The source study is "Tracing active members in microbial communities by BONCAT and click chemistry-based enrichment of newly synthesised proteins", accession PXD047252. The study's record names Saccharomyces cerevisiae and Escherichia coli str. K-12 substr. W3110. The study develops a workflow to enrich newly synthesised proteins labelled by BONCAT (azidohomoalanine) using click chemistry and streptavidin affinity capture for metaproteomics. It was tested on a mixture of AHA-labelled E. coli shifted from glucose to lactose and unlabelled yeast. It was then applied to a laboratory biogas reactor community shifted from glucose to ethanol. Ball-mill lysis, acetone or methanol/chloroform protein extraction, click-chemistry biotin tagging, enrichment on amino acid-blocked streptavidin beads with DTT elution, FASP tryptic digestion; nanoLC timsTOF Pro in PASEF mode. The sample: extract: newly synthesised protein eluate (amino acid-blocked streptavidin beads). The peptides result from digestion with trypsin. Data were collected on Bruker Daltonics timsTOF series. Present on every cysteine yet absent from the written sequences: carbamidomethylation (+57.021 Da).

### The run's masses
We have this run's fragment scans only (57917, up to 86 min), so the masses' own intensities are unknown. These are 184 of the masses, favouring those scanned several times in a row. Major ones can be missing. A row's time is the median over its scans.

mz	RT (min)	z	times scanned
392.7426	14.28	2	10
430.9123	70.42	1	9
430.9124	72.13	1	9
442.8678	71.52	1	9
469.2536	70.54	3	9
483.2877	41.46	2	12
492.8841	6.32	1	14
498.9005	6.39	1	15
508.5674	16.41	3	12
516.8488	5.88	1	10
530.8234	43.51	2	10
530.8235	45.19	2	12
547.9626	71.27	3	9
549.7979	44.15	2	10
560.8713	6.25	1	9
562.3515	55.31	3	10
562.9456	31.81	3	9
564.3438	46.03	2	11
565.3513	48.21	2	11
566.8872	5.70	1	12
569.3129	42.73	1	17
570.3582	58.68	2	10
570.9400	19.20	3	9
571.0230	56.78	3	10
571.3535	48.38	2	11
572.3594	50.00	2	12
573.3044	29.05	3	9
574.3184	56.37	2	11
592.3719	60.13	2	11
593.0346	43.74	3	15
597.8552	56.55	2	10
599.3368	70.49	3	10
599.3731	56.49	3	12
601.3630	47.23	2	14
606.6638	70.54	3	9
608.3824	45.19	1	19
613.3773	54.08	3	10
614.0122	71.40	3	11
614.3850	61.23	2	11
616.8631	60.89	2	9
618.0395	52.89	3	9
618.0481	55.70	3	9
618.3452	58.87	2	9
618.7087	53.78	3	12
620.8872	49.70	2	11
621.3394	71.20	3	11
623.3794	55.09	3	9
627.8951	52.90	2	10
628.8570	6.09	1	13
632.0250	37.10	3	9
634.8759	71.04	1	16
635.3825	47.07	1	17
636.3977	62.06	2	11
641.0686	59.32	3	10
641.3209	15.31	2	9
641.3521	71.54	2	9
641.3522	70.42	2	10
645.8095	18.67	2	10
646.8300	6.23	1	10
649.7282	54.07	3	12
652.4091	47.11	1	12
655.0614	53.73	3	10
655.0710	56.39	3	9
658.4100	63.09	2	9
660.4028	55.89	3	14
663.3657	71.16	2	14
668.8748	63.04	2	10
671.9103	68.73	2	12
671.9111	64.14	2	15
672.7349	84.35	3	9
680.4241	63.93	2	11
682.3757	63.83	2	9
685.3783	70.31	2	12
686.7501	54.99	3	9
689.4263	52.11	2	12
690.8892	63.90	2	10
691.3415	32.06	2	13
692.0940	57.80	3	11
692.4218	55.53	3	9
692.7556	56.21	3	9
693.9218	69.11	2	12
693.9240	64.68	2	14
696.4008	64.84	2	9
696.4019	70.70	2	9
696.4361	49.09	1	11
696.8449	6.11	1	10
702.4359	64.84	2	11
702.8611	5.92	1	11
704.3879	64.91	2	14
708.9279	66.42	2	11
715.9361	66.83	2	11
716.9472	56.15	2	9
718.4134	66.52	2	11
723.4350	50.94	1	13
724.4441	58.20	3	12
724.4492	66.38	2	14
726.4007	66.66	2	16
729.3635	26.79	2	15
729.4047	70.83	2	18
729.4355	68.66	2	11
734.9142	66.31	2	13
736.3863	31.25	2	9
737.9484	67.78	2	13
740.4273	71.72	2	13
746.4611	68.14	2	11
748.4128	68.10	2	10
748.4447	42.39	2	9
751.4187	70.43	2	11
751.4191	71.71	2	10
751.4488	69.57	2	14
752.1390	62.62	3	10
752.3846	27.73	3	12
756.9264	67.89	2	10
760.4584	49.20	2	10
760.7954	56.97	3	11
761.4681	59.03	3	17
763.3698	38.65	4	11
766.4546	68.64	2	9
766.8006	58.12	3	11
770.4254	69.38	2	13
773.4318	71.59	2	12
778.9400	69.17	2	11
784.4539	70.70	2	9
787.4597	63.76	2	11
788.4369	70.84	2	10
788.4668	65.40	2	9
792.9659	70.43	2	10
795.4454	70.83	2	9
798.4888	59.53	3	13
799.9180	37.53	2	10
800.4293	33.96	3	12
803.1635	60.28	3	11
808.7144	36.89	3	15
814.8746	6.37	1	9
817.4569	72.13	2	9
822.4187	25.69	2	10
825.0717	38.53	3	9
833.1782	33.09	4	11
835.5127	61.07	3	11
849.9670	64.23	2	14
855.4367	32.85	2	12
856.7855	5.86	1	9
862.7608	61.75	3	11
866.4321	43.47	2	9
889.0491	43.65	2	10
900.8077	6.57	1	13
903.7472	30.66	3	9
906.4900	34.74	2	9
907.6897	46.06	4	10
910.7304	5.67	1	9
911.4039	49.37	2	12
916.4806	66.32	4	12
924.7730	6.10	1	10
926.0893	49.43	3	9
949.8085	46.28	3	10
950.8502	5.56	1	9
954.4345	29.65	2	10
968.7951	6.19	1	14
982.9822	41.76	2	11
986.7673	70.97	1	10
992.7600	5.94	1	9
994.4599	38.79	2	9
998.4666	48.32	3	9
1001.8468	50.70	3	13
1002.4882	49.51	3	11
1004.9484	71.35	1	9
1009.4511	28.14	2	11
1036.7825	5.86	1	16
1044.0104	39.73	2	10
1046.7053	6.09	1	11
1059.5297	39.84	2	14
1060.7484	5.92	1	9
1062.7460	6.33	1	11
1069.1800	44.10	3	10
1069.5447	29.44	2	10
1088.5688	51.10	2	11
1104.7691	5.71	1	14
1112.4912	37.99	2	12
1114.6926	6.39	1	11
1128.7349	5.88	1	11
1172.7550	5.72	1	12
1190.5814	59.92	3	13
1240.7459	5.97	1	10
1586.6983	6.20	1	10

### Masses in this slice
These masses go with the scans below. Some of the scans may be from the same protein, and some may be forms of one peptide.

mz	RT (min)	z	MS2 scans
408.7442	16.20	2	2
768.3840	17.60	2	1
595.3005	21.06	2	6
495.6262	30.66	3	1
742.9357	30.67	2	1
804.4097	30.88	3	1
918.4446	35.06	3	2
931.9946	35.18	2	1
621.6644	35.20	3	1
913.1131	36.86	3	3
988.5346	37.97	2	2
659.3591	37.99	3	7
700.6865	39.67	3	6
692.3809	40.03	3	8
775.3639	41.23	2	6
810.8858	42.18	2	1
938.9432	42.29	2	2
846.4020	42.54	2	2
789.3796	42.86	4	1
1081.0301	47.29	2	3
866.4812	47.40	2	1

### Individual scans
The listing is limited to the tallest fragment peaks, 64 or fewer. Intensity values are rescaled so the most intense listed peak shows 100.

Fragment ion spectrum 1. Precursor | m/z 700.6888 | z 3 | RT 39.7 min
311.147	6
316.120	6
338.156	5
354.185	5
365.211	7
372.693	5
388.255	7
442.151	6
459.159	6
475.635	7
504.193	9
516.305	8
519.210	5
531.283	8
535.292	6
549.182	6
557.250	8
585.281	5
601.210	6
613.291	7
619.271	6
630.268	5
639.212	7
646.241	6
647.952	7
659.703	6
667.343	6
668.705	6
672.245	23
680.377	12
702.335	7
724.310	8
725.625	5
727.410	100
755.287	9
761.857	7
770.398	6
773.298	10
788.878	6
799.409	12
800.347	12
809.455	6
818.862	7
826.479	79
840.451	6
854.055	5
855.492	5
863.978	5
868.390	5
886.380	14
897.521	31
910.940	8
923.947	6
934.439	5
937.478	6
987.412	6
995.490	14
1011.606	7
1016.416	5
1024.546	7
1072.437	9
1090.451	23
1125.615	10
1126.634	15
Best hit: SGETEDATIADLAVGT[-18.0106]AAGQIK, 35%
Peak annotations:
m/z 727.410: y8
m/z 826.479: y9
m/z 897.521: y10
m/z 672.245: b7-H2O
m/z 1090.451: b11
m/z 886.380: b9-H2O
m/z 773.298: b8-H2O
m/z 1125.615: y12
m/z 1072.437: b11-H2O
m/z 504.193: b5
m/z 516.305: y5
m/z 388.255: y3
m/z 809.455: y9-NH3
m/z 601.210: b6-H2O

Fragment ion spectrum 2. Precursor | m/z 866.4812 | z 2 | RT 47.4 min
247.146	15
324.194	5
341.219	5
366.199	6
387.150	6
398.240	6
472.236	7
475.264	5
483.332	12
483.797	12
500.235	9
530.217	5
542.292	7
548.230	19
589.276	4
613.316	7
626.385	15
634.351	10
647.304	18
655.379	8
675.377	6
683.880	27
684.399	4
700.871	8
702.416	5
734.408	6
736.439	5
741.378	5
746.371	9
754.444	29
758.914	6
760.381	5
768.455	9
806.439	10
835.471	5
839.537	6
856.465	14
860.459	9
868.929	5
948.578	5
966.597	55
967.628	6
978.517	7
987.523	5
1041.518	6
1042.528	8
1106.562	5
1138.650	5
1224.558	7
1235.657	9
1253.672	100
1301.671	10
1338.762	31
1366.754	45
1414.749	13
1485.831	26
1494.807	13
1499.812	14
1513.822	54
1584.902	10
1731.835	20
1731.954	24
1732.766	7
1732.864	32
Best hit: VLGDKIQLVGDDLFVT, 90%
Peak annotations:
m/z 1253.672: b12
m/z 966.597: b9
m/z 1513.822: b14
m/z 1366.754: b13
m/z 1338.762: a13
m/z 754.444: b7
m/z 683.880: b13++
m/z 1485.831: a14
m/z 1731.954: parent
m/z 626.385: b6
m/z 483.797: b9++
m/z 1235.657: b12-H2O
m/z 978.517: y9
m/z 366.199: y3
m/z 387.150: int(VGDD)
m/z 398.240: int(QLVG)
m/z 1138.650: b11
m/z 948.578: b9-H2O
m/z 1106.562: y10
m/z 736.439: b7-H2O
m/z 341.219: int(QLV)

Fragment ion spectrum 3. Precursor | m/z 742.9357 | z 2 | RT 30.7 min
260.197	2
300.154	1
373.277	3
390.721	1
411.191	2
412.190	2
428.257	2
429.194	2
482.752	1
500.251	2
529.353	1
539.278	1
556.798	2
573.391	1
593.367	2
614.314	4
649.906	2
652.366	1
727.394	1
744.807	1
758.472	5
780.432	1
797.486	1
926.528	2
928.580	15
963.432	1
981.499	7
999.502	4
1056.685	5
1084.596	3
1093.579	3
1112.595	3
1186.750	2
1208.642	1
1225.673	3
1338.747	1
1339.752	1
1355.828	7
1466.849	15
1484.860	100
Best hit: EGIEKGIANSILIK, 99%
Peak annotations:
m/z 1484.860: parent
m/z 928.580: y9
m/z 981.499: b10-H2O
m/z 1355.828: y13
m/z 758.472: y7
m/z 1056.685: y10
m/z 614.314: b6
m/z 999.502: b10
m/z 1112.595: b11
m/z 373.277: y3
m/z 1084.596: a11
m/z 1225.673: b12
m/z 556.798: b11++
m/z 260.197: y2
m/z 411.191: b4-H2O
m/z 649.906: y12++
m/z 500.251: b10++
m/z 593.367: y11++
m/z 429.194: b4
m/z 727.394: b7
m/z 1339.752: b13 M+1
m/z 573.391: y5
m/z 1338.747: b13
m/z 539.278: b5-H2O
m/z 780.432: b8-H2O
m/z 300.154: b3
m/z 1208.642: b12-NH3
m/z 390.721: b8-H2O++

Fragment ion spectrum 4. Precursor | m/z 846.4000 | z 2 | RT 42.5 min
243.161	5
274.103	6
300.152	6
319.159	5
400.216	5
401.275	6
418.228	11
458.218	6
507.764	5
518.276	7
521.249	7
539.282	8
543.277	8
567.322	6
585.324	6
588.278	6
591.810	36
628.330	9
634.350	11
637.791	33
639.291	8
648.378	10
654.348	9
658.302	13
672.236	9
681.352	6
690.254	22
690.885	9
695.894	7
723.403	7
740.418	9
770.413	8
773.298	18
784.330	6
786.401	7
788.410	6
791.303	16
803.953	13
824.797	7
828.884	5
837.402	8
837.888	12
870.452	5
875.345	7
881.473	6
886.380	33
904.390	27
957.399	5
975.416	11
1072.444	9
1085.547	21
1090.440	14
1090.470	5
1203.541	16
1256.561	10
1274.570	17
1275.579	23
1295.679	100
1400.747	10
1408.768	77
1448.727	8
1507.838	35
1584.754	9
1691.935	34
Best hit: SGETEDATIADLAVGTAA, 99%
Peak annotations:
m/z 886.380: b9-H2O
m/z 904.390: b9
m/z 1275.579: b13 M+1
m/z 690.254: b7
m/z 773.298: b8-H2O
m/z 1274.570: b13
m/z 1203.541: b12
m/z 791.303: b8
m/z 1090.440: b11
m/z 837.888: parent-NH3++
m/z 418.228: y5
m/z 975.416: b10
m/z 1256.561: b13-H2O
m/z 1072.444: b11-H2O
m/z 1584.754: b17-H2O
m/z 672.236: b7-H2O
m/z 770.413: y9-H2O
m/z 837.402: parent-H2O++
m/z 788.410: y9
m/z 274.103: b3
m/z 300.152: int(IAD)
m/z 319.159: y4
m/z 957.399: b10-H2O
m/z 400.216: y5-H2O

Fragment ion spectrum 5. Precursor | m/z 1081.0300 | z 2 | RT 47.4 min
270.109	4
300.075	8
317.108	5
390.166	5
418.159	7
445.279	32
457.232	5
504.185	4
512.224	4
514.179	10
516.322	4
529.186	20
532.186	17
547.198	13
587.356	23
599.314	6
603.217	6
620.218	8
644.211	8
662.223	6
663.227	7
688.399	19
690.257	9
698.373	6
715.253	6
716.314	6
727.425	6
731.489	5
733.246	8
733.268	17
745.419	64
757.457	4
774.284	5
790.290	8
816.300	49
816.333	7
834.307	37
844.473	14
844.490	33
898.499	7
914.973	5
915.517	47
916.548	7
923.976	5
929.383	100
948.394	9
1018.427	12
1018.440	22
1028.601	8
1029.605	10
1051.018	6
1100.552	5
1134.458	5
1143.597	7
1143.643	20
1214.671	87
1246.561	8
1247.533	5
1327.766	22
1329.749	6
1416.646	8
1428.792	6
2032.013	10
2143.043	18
Best hit: [+43.0058]-SGETEDATIADLAVGTAAGQIK, 85%
Peak annotations:
m/z 929.383: b9-H2O
m/z 1214.671: y13
m/z 745.419: y8
m/z 816.300: b8-H2O
m/z 915.517: y10
m/z 834.307: b8
m/z 844.490: y9
m/z 445.279: y4
m/z 587.356: y6
m/z 1327.766: y14
m/z 529.186: b5-H2O
m/z 1143.643: y12
m/z 688.399: y7
m/z 733.268: b7
m/z 547.198: b5
m/z 1018.427: b10
m/z 1029.605: y11 M+1
m/z 1028.601: y11
m/z 644.211: b6-H2O
m/z 1246.561: b12
m/z 1416.646: b14
m/z 418.159: b4
m/z 898.499: y10-NH3
m/z 662.223: b6
m/z 1428.792: y15
m/z 715.253: b7-H2O
m/z 317.108: b3
m/z 516.322: y5

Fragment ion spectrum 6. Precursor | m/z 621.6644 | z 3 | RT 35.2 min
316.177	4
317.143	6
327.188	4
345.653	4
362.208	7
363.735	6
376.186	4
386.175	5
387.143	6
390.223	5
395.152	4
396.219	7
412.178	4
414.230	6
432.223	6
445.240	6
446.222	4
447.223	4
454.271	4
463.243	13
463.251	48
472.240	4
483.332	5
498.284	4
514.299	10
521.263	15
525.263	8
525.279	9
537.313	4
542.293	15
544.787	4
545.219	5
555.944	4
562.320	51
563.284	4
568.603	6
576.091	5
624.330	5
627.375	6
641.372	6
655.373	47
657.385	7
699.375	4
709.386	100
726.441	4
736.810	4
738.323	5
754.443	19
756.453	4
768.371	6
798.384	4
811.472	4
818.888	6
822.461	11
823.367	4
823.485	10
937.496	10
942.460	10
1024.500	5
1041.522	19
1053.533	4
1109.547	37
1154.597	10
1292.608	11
Best hit: GDKIQLVGDDLFVTNTK, 99%
Peak annotations:
m/z 709.386: y6
m/z 562.320: y5
m/z 463.251: y4
m/z 655.373: b6
m/z 1109.547: y10
m/z 754.443: b7
m/z 1041.522: b10
m/z 521.263: b10++
m/z 542.293: b5
m/z 822.461: y7
m/z 514.299: a5
m/z 937.496: y8
m/z 1154.597: b11
m/z 525.263: b5-NH3
m/z 362.208: y3
m/z 396.219: b4-H2O
m/z 414.230: b4
m/z 445.240: y4-H2O
m/z 317.143: int(TNT)
m/z 1024.500: b10-NH3
m/z 446.222: y4-NH3
m/z 811.472: b8
m/z 376.186: int(DLF)

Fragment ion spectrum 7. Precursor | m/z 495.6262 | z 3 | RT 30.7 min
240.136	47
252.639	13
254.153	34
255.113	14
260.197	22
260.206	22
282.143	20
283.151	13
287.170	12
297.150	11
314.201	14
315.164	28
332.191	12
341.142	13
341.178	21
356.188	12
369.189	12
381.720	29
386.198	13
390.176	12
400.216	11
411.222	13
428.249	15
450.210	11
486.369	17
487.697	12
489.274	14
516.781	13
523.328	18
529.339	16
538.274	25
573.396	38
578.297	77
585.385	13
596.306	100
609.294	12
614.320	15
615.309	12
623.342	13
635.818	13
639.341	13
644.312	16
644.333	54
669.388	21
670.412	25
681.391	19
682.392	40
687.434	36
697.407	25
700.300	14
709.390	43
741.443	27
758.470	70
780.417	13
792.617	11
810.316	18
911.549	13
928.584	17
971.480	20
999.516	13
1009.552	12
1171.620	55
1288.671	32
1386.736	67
The same neutral mass as scan 3, in a different charge state and at about the same time. Recurring here: scan 3's b6, b10, y2, y5, y7 and y9.
Best hit: EGIEKGIANSILIK, 99%
Peak annotations:
m/z 596.306: b6-H2O
m/z 758.470: y7
m/z 709.390: b7-H2O
m/z 573.396: y5
m/z 687.434: y6
m/z 741.443: y7-NH3
m/z 670.412: y6-NH3
m/z 260.197: y2
m/z 282.143: b3-H2O
m/z 486.369: y4
m/z 928.584: y9
m/z 428.249: int(GIEK)
m/z 614.320: b6
m/z 780.417: b8-H2O
m/z 911.549: y9-NH3
m/z 999.516: b10

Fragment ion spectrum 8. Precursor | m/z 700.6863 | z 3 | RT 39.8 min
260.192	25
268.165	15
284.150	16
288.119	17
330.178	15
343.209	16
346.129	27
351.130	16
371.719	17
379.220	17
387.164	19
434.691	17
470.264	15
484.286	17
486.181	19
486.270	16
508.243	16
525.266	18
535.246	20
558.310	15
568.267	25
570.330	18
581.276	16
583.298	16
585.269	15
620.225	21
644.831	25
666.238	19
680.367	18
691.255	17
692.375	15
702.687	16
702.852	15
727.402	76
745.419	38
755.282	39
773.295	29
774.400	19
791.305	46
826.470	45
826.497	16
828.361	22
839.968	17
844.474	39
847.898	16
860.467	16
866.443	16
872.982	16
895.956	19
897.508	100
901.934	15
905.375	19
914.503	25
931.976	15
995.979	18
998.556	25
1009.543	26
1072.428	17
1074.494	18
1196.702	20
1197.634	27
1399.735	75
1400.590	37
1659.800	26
Best hit: no confident match

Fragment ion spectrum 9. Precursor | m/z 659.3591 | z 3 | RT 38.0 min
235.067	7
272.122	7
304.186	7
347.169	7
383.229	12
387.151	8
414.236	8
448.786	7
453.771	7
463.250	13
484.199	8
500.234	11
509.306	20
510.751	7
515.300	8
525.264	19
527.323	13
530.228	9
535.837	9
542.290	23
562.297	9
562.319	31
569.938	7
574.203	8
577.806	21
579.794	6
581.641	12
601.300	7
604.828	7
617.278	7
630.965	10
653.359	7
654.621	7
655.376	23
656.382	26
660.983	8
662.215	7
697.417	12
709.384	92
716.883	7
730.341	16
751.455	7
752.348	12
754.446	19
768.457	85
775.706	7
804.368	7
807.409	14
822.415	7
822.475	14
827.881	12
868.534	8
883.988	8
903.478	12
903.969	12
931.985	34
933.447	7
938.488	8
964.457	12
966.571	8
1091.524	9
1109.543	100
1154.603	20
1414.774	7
Relative to scan 6, this peptide measures about 113.08 Da heavier. Recurring here: that scan's y4, y5, y6, y7 and y10. Moved by the same mass, divided by the ion's charge: that scan's b4 to 527.323 (b5 here), b5 to 655.376 (b6 here), b6 to 768.457 (b7 here), b10 to 1154.603 (b11 here), b10++ to 577.806 (b11++ here).
Best hit: LGDKIQLVGDDLFVTNTK, 99%
Peak annotations:
m/z 1109.543: y10
m/z 709.384: y6
m/z 768.457: b7
m/z 931.985: y17++
m/z 562.319: y5
m/z 655.376: b6
m/z 577.806: b11++
m/z 509.306: b5-H2O
m/z 1154.603: b11
m/z 822.475: y7
m/z 463.250: y4
m/z 527.323: b5
m/z 903.478: y16++
m/z 1091.524: y10-H2O
m/z 387.151: int(VGDD)
m/z 414.236: b4
m/z 653.359: parent-H2O+++
m/z 272.122: int(VGD)
m/z 716.883: y13-NH3++
m/z 1414.774: b13
m/z 453.771: b9-H2O++

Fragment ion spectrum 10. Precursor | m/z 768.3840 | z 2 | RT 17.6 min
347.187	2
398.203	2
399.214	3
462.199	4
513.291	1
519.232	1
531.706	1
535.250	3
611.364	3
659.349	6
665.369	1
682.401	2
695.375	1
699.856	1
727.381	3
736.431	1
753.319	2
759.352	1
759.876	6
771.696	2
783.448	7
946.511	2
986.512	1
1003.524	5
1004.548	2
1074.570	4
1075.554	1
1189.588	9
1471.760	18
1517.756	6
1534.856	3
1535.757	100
Best hit: M[+15.9949]AKDAGYTAVISHR, 99%
Peak annotations:
m/z 1535.757: parent
m/z 1189.588: y11
m/z 783.448: y7
m/z 759.876: parent-NH3++
m/z 659.349: y12++
m/z 1003.524: y9
m/z 1074.570: y10
m/z 462.199: b4
m/z 611.364: y5
m/z 399.214: y3
m/z 946.511: y8
m/z 398.203: b4-CH4SO
m/z 682.401: y6
m/z 753.319: b7
m/z 986.512: y9-NH3
m/z 665.369: y6-NH3

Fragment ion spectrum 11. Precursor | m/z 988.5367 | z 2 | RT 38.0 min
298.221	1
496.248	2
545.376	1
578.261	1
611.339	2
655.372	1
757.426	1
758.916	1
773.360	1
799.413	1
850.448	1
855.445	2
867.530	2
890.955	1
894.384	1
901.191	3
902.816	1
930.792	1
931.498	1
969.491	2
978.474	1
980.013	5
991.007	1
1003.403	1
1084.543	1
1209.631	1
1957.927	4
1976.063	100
Best hit: LGDKIQLVGDDLFVTNTK, 45%
Peak annotations:
m/z 1976.063: parent
m/z 980.013: parent-NH3++
m/z 867.530: b8
m/z 799.413: b15-NH3++
m/z 757.426: b14++
m/z 655.372: b6

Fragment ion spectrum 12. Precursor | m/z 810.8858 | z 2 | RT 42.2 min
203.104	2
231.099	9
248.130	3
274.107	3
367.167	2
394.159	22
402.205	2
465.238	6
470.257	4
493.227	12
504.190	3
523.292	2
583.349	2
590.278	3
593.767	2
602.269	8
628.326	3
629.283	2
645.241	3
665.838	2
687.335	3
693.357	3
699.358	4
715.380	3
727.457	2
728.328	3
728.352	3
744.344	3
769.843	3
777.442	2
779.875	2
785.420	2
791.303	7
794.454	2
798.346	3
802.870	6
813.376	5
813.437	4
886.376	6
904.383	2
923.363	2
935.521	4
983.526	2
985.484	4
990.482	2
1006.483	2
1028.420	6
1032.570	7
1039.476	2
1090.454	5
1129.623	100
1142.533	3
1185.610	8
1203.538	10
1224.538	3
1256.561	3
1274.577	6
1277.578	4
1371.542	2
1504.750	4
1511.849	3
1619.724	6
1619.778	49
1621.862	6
Compared with scan 4, the neutral mass is about 71.03 Da lighter. The peaks in common include that scan's b3, b8, b9, b11, b12 and b13.
Best hit: SGETEDATIADLAVGTA, 90%
Peak annotations:
m/z 1203.538: b12
m/z 791.303: b8
m/z 1274.577: b13
m/z 886.376: b9-H2O
m/z 1090.454: b11
m/z 699.358: y8-H2O
m/z 628.326: y7-H2O
m/z 1256.561: b13-H2O
m/z 274.107: b3
m/z 504.190: b5
m/z 904.383: b9

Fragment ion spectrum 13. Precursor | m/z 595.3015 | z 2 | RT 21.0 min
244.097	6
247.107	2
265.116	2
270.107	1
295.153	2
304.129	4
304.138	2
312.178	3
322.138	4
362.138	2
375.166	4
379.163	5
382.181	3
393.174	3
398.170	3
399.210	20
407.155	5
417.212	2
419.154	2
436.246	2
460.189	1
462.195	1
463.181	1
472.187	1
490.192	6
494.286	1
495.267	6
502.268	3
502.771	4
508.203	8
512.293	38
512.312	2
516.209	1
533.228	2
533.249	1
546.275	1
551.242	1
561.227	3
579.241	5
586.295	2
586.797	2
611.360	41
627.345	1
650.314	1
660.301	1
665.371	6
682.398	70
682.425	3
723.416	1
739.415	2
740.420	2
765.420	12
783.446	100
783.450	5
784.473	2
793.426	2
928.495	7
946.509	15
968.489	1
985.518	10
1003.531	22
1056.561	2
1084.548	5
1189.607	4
Compared with scan 10, this peptide measures about 346.16 Da lighter. The peaks in common include that scan's y3, y5, y6, y7, y8 and y9. Shifted by that mass: scan 10's b7 to 407.155 (b4 here).
Best hit: DAGYTAVISHR, 99%
Peak annotations:
m/z 783.446: y7
m/z 682.398: y6
m/z 611.360: y5
m/z 512.293: y4
m/z 1003.531: y9
m/z 399.210: y3
m/z 946.509: y8
m/z 985.518: y9-H2O
m/z 508.203: b5
m/z 928.495: y8-H2O
m/z 490.192: b5-H2O
m/z 495.267: y4-NH3
m/z 665.371: y6-NH3
m/z 579.241: b6
m/z 379.163: a4
m/z 407.155: b4
m/z 322.138: int(GYT)
m/z 502.771: y9++ M+1
m/z 304.129: int(GYT-H2O)
m/z 561.227: b6-H2O
m/z 382.181: y3-NH3
m/z 502.268: y9++
m/z 312.178: y2
m/z 393.174: int(AGYT)
m/z 295.153: y2-NH3
m/z 265.116: int(YT)
m/z 247.107: int(YT-H2O)
m/z 1056.561: y10-H2O
m/z 586.797: parent-H2O++ M+1
m/z 586.295: parent-H2O++
m/z 551.242: a6
m/z 660.301: b7-H2O
m/z 494.286: y4-H2O

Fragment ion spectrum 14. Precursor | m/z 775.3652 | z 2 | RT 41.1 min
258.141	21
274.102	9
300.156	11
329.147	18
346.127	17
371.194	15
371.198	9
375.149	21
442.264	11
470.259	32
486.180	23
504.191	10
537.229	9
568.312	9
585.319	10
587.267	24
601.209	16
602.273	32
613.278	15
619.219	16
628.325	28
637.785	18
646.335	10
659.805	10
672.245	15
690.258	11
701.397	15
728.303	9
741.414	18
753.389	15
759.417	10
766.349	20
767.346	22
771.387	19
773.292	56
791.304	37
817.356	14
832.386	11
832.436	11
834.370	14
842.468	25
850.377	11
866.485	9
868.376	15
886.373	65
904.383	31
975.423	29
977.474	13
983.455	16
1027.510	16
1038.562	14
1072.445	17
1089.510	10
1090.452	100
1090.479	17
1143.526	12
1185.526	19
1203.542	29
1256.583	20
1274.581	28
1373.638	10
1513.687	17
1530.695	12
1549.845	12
Compared with scan 12, the neutral mass is about 71.04 Da lighter. The peaks in common include that scan's b3, b5, b8, b9, b11, b12 and b13.
Best hit: SGETEDATIADLAVGT, 99%
Peak annotations:
m/z 1090.452: b11
m/z 886.373: b9-H2O
m/z 773.292: b8-H2O
m/z 791.304: b8
m/z 904.383: b9
m/z 1203.542: b12
m/z 975.423: b10
m/z 628.325: y7-H2O
m/z 1274.581: b13
m/z 842.468: y9-H2O
m/z 486.180: b5-H2O
m/z 258.141: y3-H2O
m/z 375.149: b4
m/z 766.349: parent-H2O++
m/z 1185.526: b12-H2O
m/z 741.414: y8-H2O
m/z 1072.445: b11-H2O
m/z 601.209: b6-H2O
m/z 619.219: b6
m/z 672.245: b7-H2O
m/z 300.156: int(IAD)
m/z 690.258: b7
m/z 442.264: y5-H2O
m/z 759.417: y8
m/z 1373.638: b14
m/z 646.335: y7
m/z 504.191: b5
m/z 274.102: b3

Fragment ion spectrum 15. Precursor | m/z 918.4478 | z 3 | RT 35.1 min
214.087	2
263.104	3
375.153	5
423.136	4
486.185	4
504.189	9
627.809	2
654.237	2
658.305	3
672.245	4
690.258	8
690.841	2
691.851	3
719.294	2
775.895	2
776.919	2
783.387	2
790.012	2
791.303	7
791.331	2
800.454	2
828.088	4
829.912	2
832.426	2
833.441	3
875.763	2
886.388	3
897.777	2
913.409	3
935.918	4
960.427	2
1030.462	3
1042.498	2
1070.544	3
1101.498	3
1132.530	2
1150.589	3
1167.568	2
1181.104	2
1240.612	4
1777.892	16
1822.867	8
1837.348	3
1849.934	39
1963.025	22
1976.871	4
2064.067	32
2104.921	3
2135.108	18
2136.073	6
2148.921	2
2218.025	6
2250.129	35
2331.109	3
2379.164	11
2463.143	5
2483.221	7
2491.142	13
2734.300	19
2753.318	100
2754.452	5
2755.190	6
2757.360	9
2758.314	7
Compared with scan 4, the neutral mass is about 1061.54 Da heavier. The peaks in common include that scan's b7 and b8. Shifted by that mass: scan 4's y9 to 1849.934 (y19 here).
Best hit: SGETEDATIADLAVGTAAGQIKTGSM[+15.9949]SR, 90%
Peak annotations:
m/z 2753.318: parent
m/z 1849.934: y19
m/z 2250.129: y23
m/z 2064.067: y21
m/z 1963.025: y20
m/z 2135.108: y22
m/z 2379.164: y24
m/z 504.189: b5
m/z 690.258: b7
m/z 791.303: b8
m/z 375.153: b4
m/z 486.185: b5-H2O
m/z 1240.612: y25++
m/z 672.245: b7-H2O
m/z 886.388: b9-H2O
m/z 1181.104: y24-H2O++
m/z 775.895: y16++
m/z 690.841: y14++

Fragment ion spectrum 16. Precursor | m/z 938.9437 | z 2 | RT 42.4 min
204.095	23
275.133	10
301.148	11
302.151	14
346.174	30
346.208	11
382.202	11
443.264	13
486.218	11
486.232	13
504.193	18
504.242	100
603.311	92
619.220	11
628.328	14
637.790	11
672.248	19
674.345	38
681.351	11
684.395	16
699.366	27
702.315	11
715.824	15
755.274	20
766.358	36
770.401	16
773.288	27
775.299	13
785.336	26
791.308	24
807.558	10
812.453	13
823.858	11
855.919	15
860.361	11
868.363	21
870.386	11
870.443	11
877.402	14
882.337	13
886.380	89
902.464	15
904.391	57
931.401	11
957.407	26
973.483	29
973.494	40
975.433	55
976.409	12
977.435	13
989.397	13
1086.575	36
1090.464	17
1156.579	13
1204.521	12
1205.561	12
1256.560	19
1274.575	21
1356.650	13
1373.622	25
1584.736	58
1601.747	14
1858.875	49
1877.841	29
Compared with scan 4, the neutral mass is about 185.09 Da heavier. The peaks in common include that scan's b8, b9, b10, b11 and b13. Shifted by that mass: that scan's y4 to 504.242 (y6 here), y5 to 603.311 (y7 here), y9 to 973.494 (y11 here).
Best hit: SGETEDATIADLAVGTAAGQ, 99%
Peak annotations:
m/z 504.242: y6
m/z 603.311: y7
m/z 886.380: b9-H2O
m/z 1584.736: b17-H2O
m/z 904.391: b9
m/z 975.433: b10
m/z 973.494: y11
m/z 674.345: y8
m/z 1086.575: y12
m/z 346.174: y4
m/z 773.288: b8-H2O
m/z 957.407: b10-H2O
m/z 1373.622: b14
m/z 791.308: b8
m/z 204.095: y2
m/z 1274.575: b13
m/z 672.248: b7-H2O
m/z 1256.560: b13-H2O
m/z 504.193: b5
m/z 1090.464: b11
m/z 770.401: y9-NH3
m/z 902.464: y10
m/z 486.232: y6-H2O
m/z 1356.650: y15-NH3
m/z 619.220: b6
m/z 301.148: int(GTAA)
m/z 275.133: y3

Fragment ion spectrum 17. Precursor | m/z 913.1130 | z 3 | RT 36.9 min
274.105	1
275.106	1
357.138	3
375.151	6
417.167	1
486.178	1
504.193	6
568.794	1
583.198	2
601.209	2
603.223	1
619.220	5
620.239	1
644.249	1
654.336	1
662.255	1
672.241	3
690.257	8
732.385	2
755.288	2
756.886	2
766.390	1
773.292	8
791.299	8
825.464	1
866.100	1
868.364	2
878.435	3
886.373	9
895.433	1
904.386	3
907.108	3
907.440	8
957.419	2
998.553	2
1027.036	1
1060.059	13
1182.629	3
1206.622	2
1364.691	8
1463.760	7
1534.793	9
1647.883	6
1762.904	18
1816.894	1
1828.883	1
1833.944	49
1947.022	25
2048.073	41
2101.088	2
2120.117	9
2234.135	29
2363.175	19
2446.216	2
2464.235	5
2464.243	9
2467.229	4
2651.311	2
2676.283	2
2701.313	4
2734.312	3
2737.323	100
Against scan 15, the neutral mass is about 16.00 Da lighter. Shared peaks include that scan's b4, b5, b7 and b8. Shifted by that mass: scan 15's y19 to 1833.944, y20 to 1947.022, y21 to 2048.073, y23 to 2234.135, y24 to 2363.175.
Best hit: SGETEDATIADLAVGTAAGQIKTGSMSR, 99%
Peak annotations:
m/z 2737.323: parent
m/z 1833.944: y19
m/z 2048.073: y21
m/z 2234.135: y23
m/z 1947.022: y20
m/z 2363.175: y24
m/z 1762.904: y18
m/z 1060.059: y22++
m/z 886.373: b9-H2O
m/z 1534.793: y16
m/z 1364.691: y14
m/z 773.292: b8-H2O
m/z 791.299: b8
m/z 907.440: parent-NH3+++
m/z 690.257: b7
m/z 1463.760: y15
m/z 375.151: b4
m/z 1647.883: y17
m/z 504.193: b5
m/z 619.220: b6
m/z 2464.235: y25
m/z 904.386: b9
m/z 357.138: b4-H2O
m/z 907.108: parent-H2O+++
m/z 672.241: b7-H2O
m/z 957.419: b10-H2O
m/z 601.209: b6-H2O
m/z 732.385: y15++
m/z 1206.622: y12
m/z 2446.216: y25-H2O
m/z 2101.088: y22-H2O
m/z 486.178: b5-H2O
m/z 274.105: b3
m/z 654.336: y13++
m/z 766.390: y7

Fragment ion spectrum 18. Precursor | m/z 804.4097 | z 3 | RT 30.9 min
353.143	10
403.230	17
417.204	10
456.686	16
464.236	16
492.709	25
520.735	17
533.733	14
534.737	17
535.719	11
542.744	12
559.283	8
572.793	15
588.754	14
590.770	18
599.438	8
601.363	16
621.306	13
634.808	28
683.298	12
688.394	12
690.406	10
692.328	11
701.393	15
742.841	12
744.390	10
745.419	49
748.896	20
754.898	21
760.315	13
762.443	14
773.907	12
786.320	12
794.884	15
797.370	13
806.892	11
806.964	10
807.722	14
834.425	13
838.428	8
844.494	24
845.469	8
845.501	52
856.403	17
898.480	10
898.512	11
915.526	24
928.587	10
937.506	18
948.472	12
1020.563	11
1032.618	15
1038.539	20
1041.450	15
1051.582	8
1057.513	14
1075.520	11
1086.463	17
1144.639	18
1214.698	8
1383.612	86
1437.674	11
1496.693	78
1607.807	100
Against scan 5, this peptide measures about 250.16 Da heavier. Recurring here: scan 5's y7, y8, y9, y10 and y13. Shifted by that mass: scan 5's b12 to 1496.693 (b14 here).
Best hit: HRSGETEDATIADLAVGTAAGQIK, 90%
Peak annotations:
m/z 1383.612: b13
m/z 1496.693: b14
m/z 745.419: y8
m/z 634.808: b12++
m/z 844.494: y9
m/z 915.526: y10
m/z 590.770: b11-NH3++
m/z 456.686: b8++
m/z 533.733: b10-H2O++
m/z 542.744: b10++
m/z 683.298: b13-H2O++
m/z 688.394: y7
m/z 948.472: b19++
m/z 898.512: y10-NH3
m/z 1214.698: y13

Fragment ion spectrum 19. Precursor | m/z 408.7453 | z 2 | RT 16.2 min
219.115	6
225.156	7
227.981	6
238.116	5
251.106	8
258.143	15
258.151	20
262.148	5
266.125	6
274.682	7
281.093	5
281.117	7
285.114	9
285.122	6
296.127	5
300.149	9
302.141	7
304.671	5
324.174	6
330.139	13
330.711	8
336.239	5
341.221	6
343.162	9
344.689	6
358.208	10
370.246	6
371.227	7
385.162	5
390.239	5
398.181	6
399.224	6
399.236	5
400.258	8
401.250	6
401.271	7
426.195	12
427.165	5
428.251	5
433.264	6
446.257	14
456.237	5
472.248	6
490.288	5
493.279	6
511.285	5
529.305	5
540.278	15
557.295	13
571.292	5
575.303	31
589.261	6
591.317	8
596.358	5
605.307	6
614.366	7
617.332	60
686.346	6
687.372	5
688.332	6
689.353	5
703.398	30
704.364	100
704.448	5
Best hit: LKEGIEK, 95%
Peak annotations:
m/z 575.303: y5
m/z 703.398: y6
m/z 258.143: y2-H2O
m/z 446.257: y4
m/z 557.295: y5-H2O
m/z 400.258: a4
m/z 225.156: b2-NH3
m/z 371.227: b3
m/z 428.251: b4

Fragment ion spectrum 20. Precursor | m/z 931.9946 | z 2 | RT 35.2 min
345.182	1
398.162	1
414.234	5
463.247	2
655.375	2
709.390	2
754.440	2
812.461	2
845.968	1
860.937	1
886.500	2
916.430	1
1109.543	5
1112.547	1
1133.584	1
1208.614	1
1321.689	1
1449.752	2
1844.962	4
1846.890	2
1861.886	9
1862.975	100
The same neutral mass as scan 6, in a different charge state and at about the same time. Recurring here: that scan's b4, b6, b7, y4, y6 and y10.
Best hit: GDKIQLVGDDLFVTNTK, 90%
Peak annotations:
m/z 1862.975: parent
m/z 1109.543: y10
m/z 414.234: b4
m/z 754.440: b7
m/z 709.390: y6
m/z 655.375: b6
m/z 1449.752: y13
m/z 463.247: y4
m/z 1321.689: y12
m/z 1208.614: y11
m/z 845.968: y15++
m/z 345.182: y3-NH3

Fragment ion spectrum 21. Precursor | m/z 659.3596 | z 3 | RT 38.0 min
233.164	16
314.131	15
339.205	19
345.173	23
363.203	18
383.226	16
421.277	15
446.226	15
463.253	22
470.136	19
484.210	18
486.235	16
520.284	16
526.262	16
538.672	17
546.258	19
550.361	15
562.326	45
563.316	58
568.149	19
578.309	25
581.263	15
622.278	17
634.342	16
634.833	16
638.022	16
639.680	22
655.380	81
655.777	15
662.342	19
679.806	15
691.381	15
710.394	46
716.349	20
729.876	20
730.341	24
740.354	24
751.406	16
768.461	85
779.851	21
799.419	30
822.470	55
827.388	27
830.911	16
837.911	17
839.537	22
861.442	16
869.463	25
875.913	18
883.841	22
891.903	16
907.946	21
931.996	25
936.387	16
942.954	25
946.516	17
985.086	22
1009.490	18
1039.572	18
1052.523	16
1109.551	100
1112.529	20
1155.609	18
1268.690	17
Same precursor as scan 9 and at about the same time. The peaks in common include scan 9's b6, b7, y4, y5, y7, y10 and y17++.
Best hit: LGDKIQLVGDDLFVTNTK, 99%
Peak annotations:
m/z 1109.551: y10
m/z 768.461: b7
m/z 655.380: b6
m/z 822.470: y7
m/z 562.326: y5
m/z 799.419: b15-NH3++
m/z 931.996: y17++
m/z 345.173: y3-NH3
m/z 463.253: y4
m/z 1039.572: b10
m/z 634.342: b12++
m/z 1052.523: y9
m/z 520.284: b10++
m/z 446.226: y4-NH3
m/z 691.381: y6-H2O

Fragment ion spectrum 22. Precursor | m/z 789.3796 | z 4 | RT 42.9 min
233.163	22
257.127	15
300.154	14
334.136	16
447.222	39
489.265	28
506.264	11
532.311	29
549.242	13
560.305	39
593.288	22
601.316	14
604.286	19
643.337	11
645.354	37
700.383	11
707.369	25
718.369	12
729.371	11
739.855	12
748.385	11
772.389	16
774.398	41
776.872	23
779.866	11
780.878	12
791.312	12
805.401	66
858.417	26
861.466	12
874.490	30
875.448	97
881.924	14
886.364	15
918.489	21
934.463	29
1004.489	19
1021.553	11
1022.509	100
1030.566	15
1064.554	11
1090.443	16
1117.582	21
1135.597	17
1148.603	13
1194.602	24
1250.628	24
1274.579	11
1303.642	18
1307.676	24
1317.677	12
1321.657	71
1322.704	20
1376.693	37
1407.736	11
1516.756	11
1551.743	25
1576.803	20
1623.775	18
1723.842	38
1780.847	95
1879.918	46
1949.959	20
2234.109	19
Best hit: unknown

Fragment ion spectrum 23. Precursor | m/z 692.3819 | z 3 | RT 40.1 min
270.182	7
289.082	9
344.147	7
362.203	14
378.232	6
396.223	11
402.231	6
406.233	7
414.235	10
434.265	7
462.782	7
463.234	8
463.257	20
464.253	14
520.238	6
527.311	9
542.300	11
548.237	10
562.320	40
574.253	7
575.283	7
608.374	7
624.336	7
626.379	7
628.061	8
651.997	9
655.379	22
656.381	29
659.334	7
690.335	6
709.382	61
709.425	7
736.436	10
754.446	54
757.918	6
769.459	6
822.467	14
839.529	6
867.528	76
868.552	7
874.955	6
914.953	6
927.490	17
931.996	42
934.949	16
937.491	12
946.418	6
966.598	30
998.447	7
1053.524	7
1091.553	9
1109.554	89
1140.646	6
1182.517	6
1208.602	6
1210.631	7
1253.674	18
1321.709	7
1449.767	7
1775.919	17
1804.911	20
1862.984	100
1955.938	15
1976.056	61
Relative to scan 21, the neutral mass is about 99.07 Da heavier. Shared peaks include that scan's y4, y5, y7, y10 and y17++. Moved by the same mass: scan 21's b6 to 754.446 (b7 here), b7 to 867.528 (b8 here).
Best hit: VLGDKIQLVGDDLFVTNTK, 99%
Peak annotations:
m/z 1862.984: y17
m/z 1109.554: y10
m/z 867.528: b8
m/z 709.382: y6
m/z 1976.056: y18
m/z 754.446: b7
m/z 931.996: y17++
m/z 562.320: y5
m/z 966.598: b9
m/z 463.257: y4
m/z 1253.674: b12
m/z 822.467: y7
m/z 362.203: y3
m/z 937.491: y8
m/z 414.235: int(LGDK)
m/z 736.436: b7-H2O
m/z 1091.553: y10-H2O
m/z 1321.709: y12
m/z 344.147: int(DDL)
m/z 608.374: b6-H2O
m/z 626.379: b6
m/z 434.265: b8++
m/z 1449.767: y13
m/z 270.182: b3
m/z 1208.602: y11

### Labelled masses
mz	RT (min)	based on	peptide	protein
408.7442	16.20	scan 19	LKEGIEK	eno (or a close relative)
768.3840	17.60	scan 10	M[+15.9949]AKDAGYTAVISHR	eno
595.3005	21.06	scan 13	DAGYTAVISHR	eno
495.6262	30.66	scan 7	EGIEKGIANSILIK	eno
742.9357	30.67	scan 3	EGIEKGIANSILIK	eno
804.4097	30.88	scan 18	HRSGETEDATIADLAVGTAAGQIK	eno
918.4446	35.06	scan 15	SGETEDATIADLAVGTAAGQIKTGSM[+15.9949]SR	eno
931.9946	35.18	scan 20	GDKIQLVGDDLFVTNTK	eno
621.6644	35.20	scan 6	GDKIQLVGDDLFVTNTK	eno
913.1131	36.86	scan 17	SGETEDATIADLAVGTAAGQIKTGSMSR	eno
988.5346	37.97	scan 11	LGDKIQLVGDDLFVTNTK (only a guess)	eno, if the peptide is right
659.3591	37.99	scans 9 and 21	LGDKIQLVGDDLFVTNTK	eno
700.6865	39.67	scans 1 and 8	SGETEDATIADLAVGT[-18.0106]AAGQIK (only a guess)	eno, if the peptide is right
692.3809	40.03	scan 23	VLGDKIQLVGDDLFVTNTK	eno
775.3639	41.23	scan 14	SGETEDATIADLAVGT	eno
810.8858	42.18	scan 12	SGETEDATIADLAVGTA	eno
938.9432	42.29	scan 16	SGETEDATIADLAVGTAAGQ	eno
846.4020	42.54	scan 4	SGETEDATIADLAVGTAA	eno
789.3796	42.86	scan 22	no label	-
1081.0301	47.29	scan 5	[+43.0058]-SGETEDATIADLAVGTAAGQIK	eno
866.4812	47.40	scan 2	VLGDKIQLVGDDLFVT	eno

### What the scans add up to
- Scans 2, 3, 4, 5, 6, 7, 9, 10, 12, 13, 14, 15, 16, 17, 18, 19, 20, 21 and 23: 15 peptides of Enolase (eno, P0A6Q1). These scans cover residues 307-325, 327-342 and 358-399 of its 432 residues. 1 of the peptides could also come from a close relative. Scans 1 and 11 may belong here too.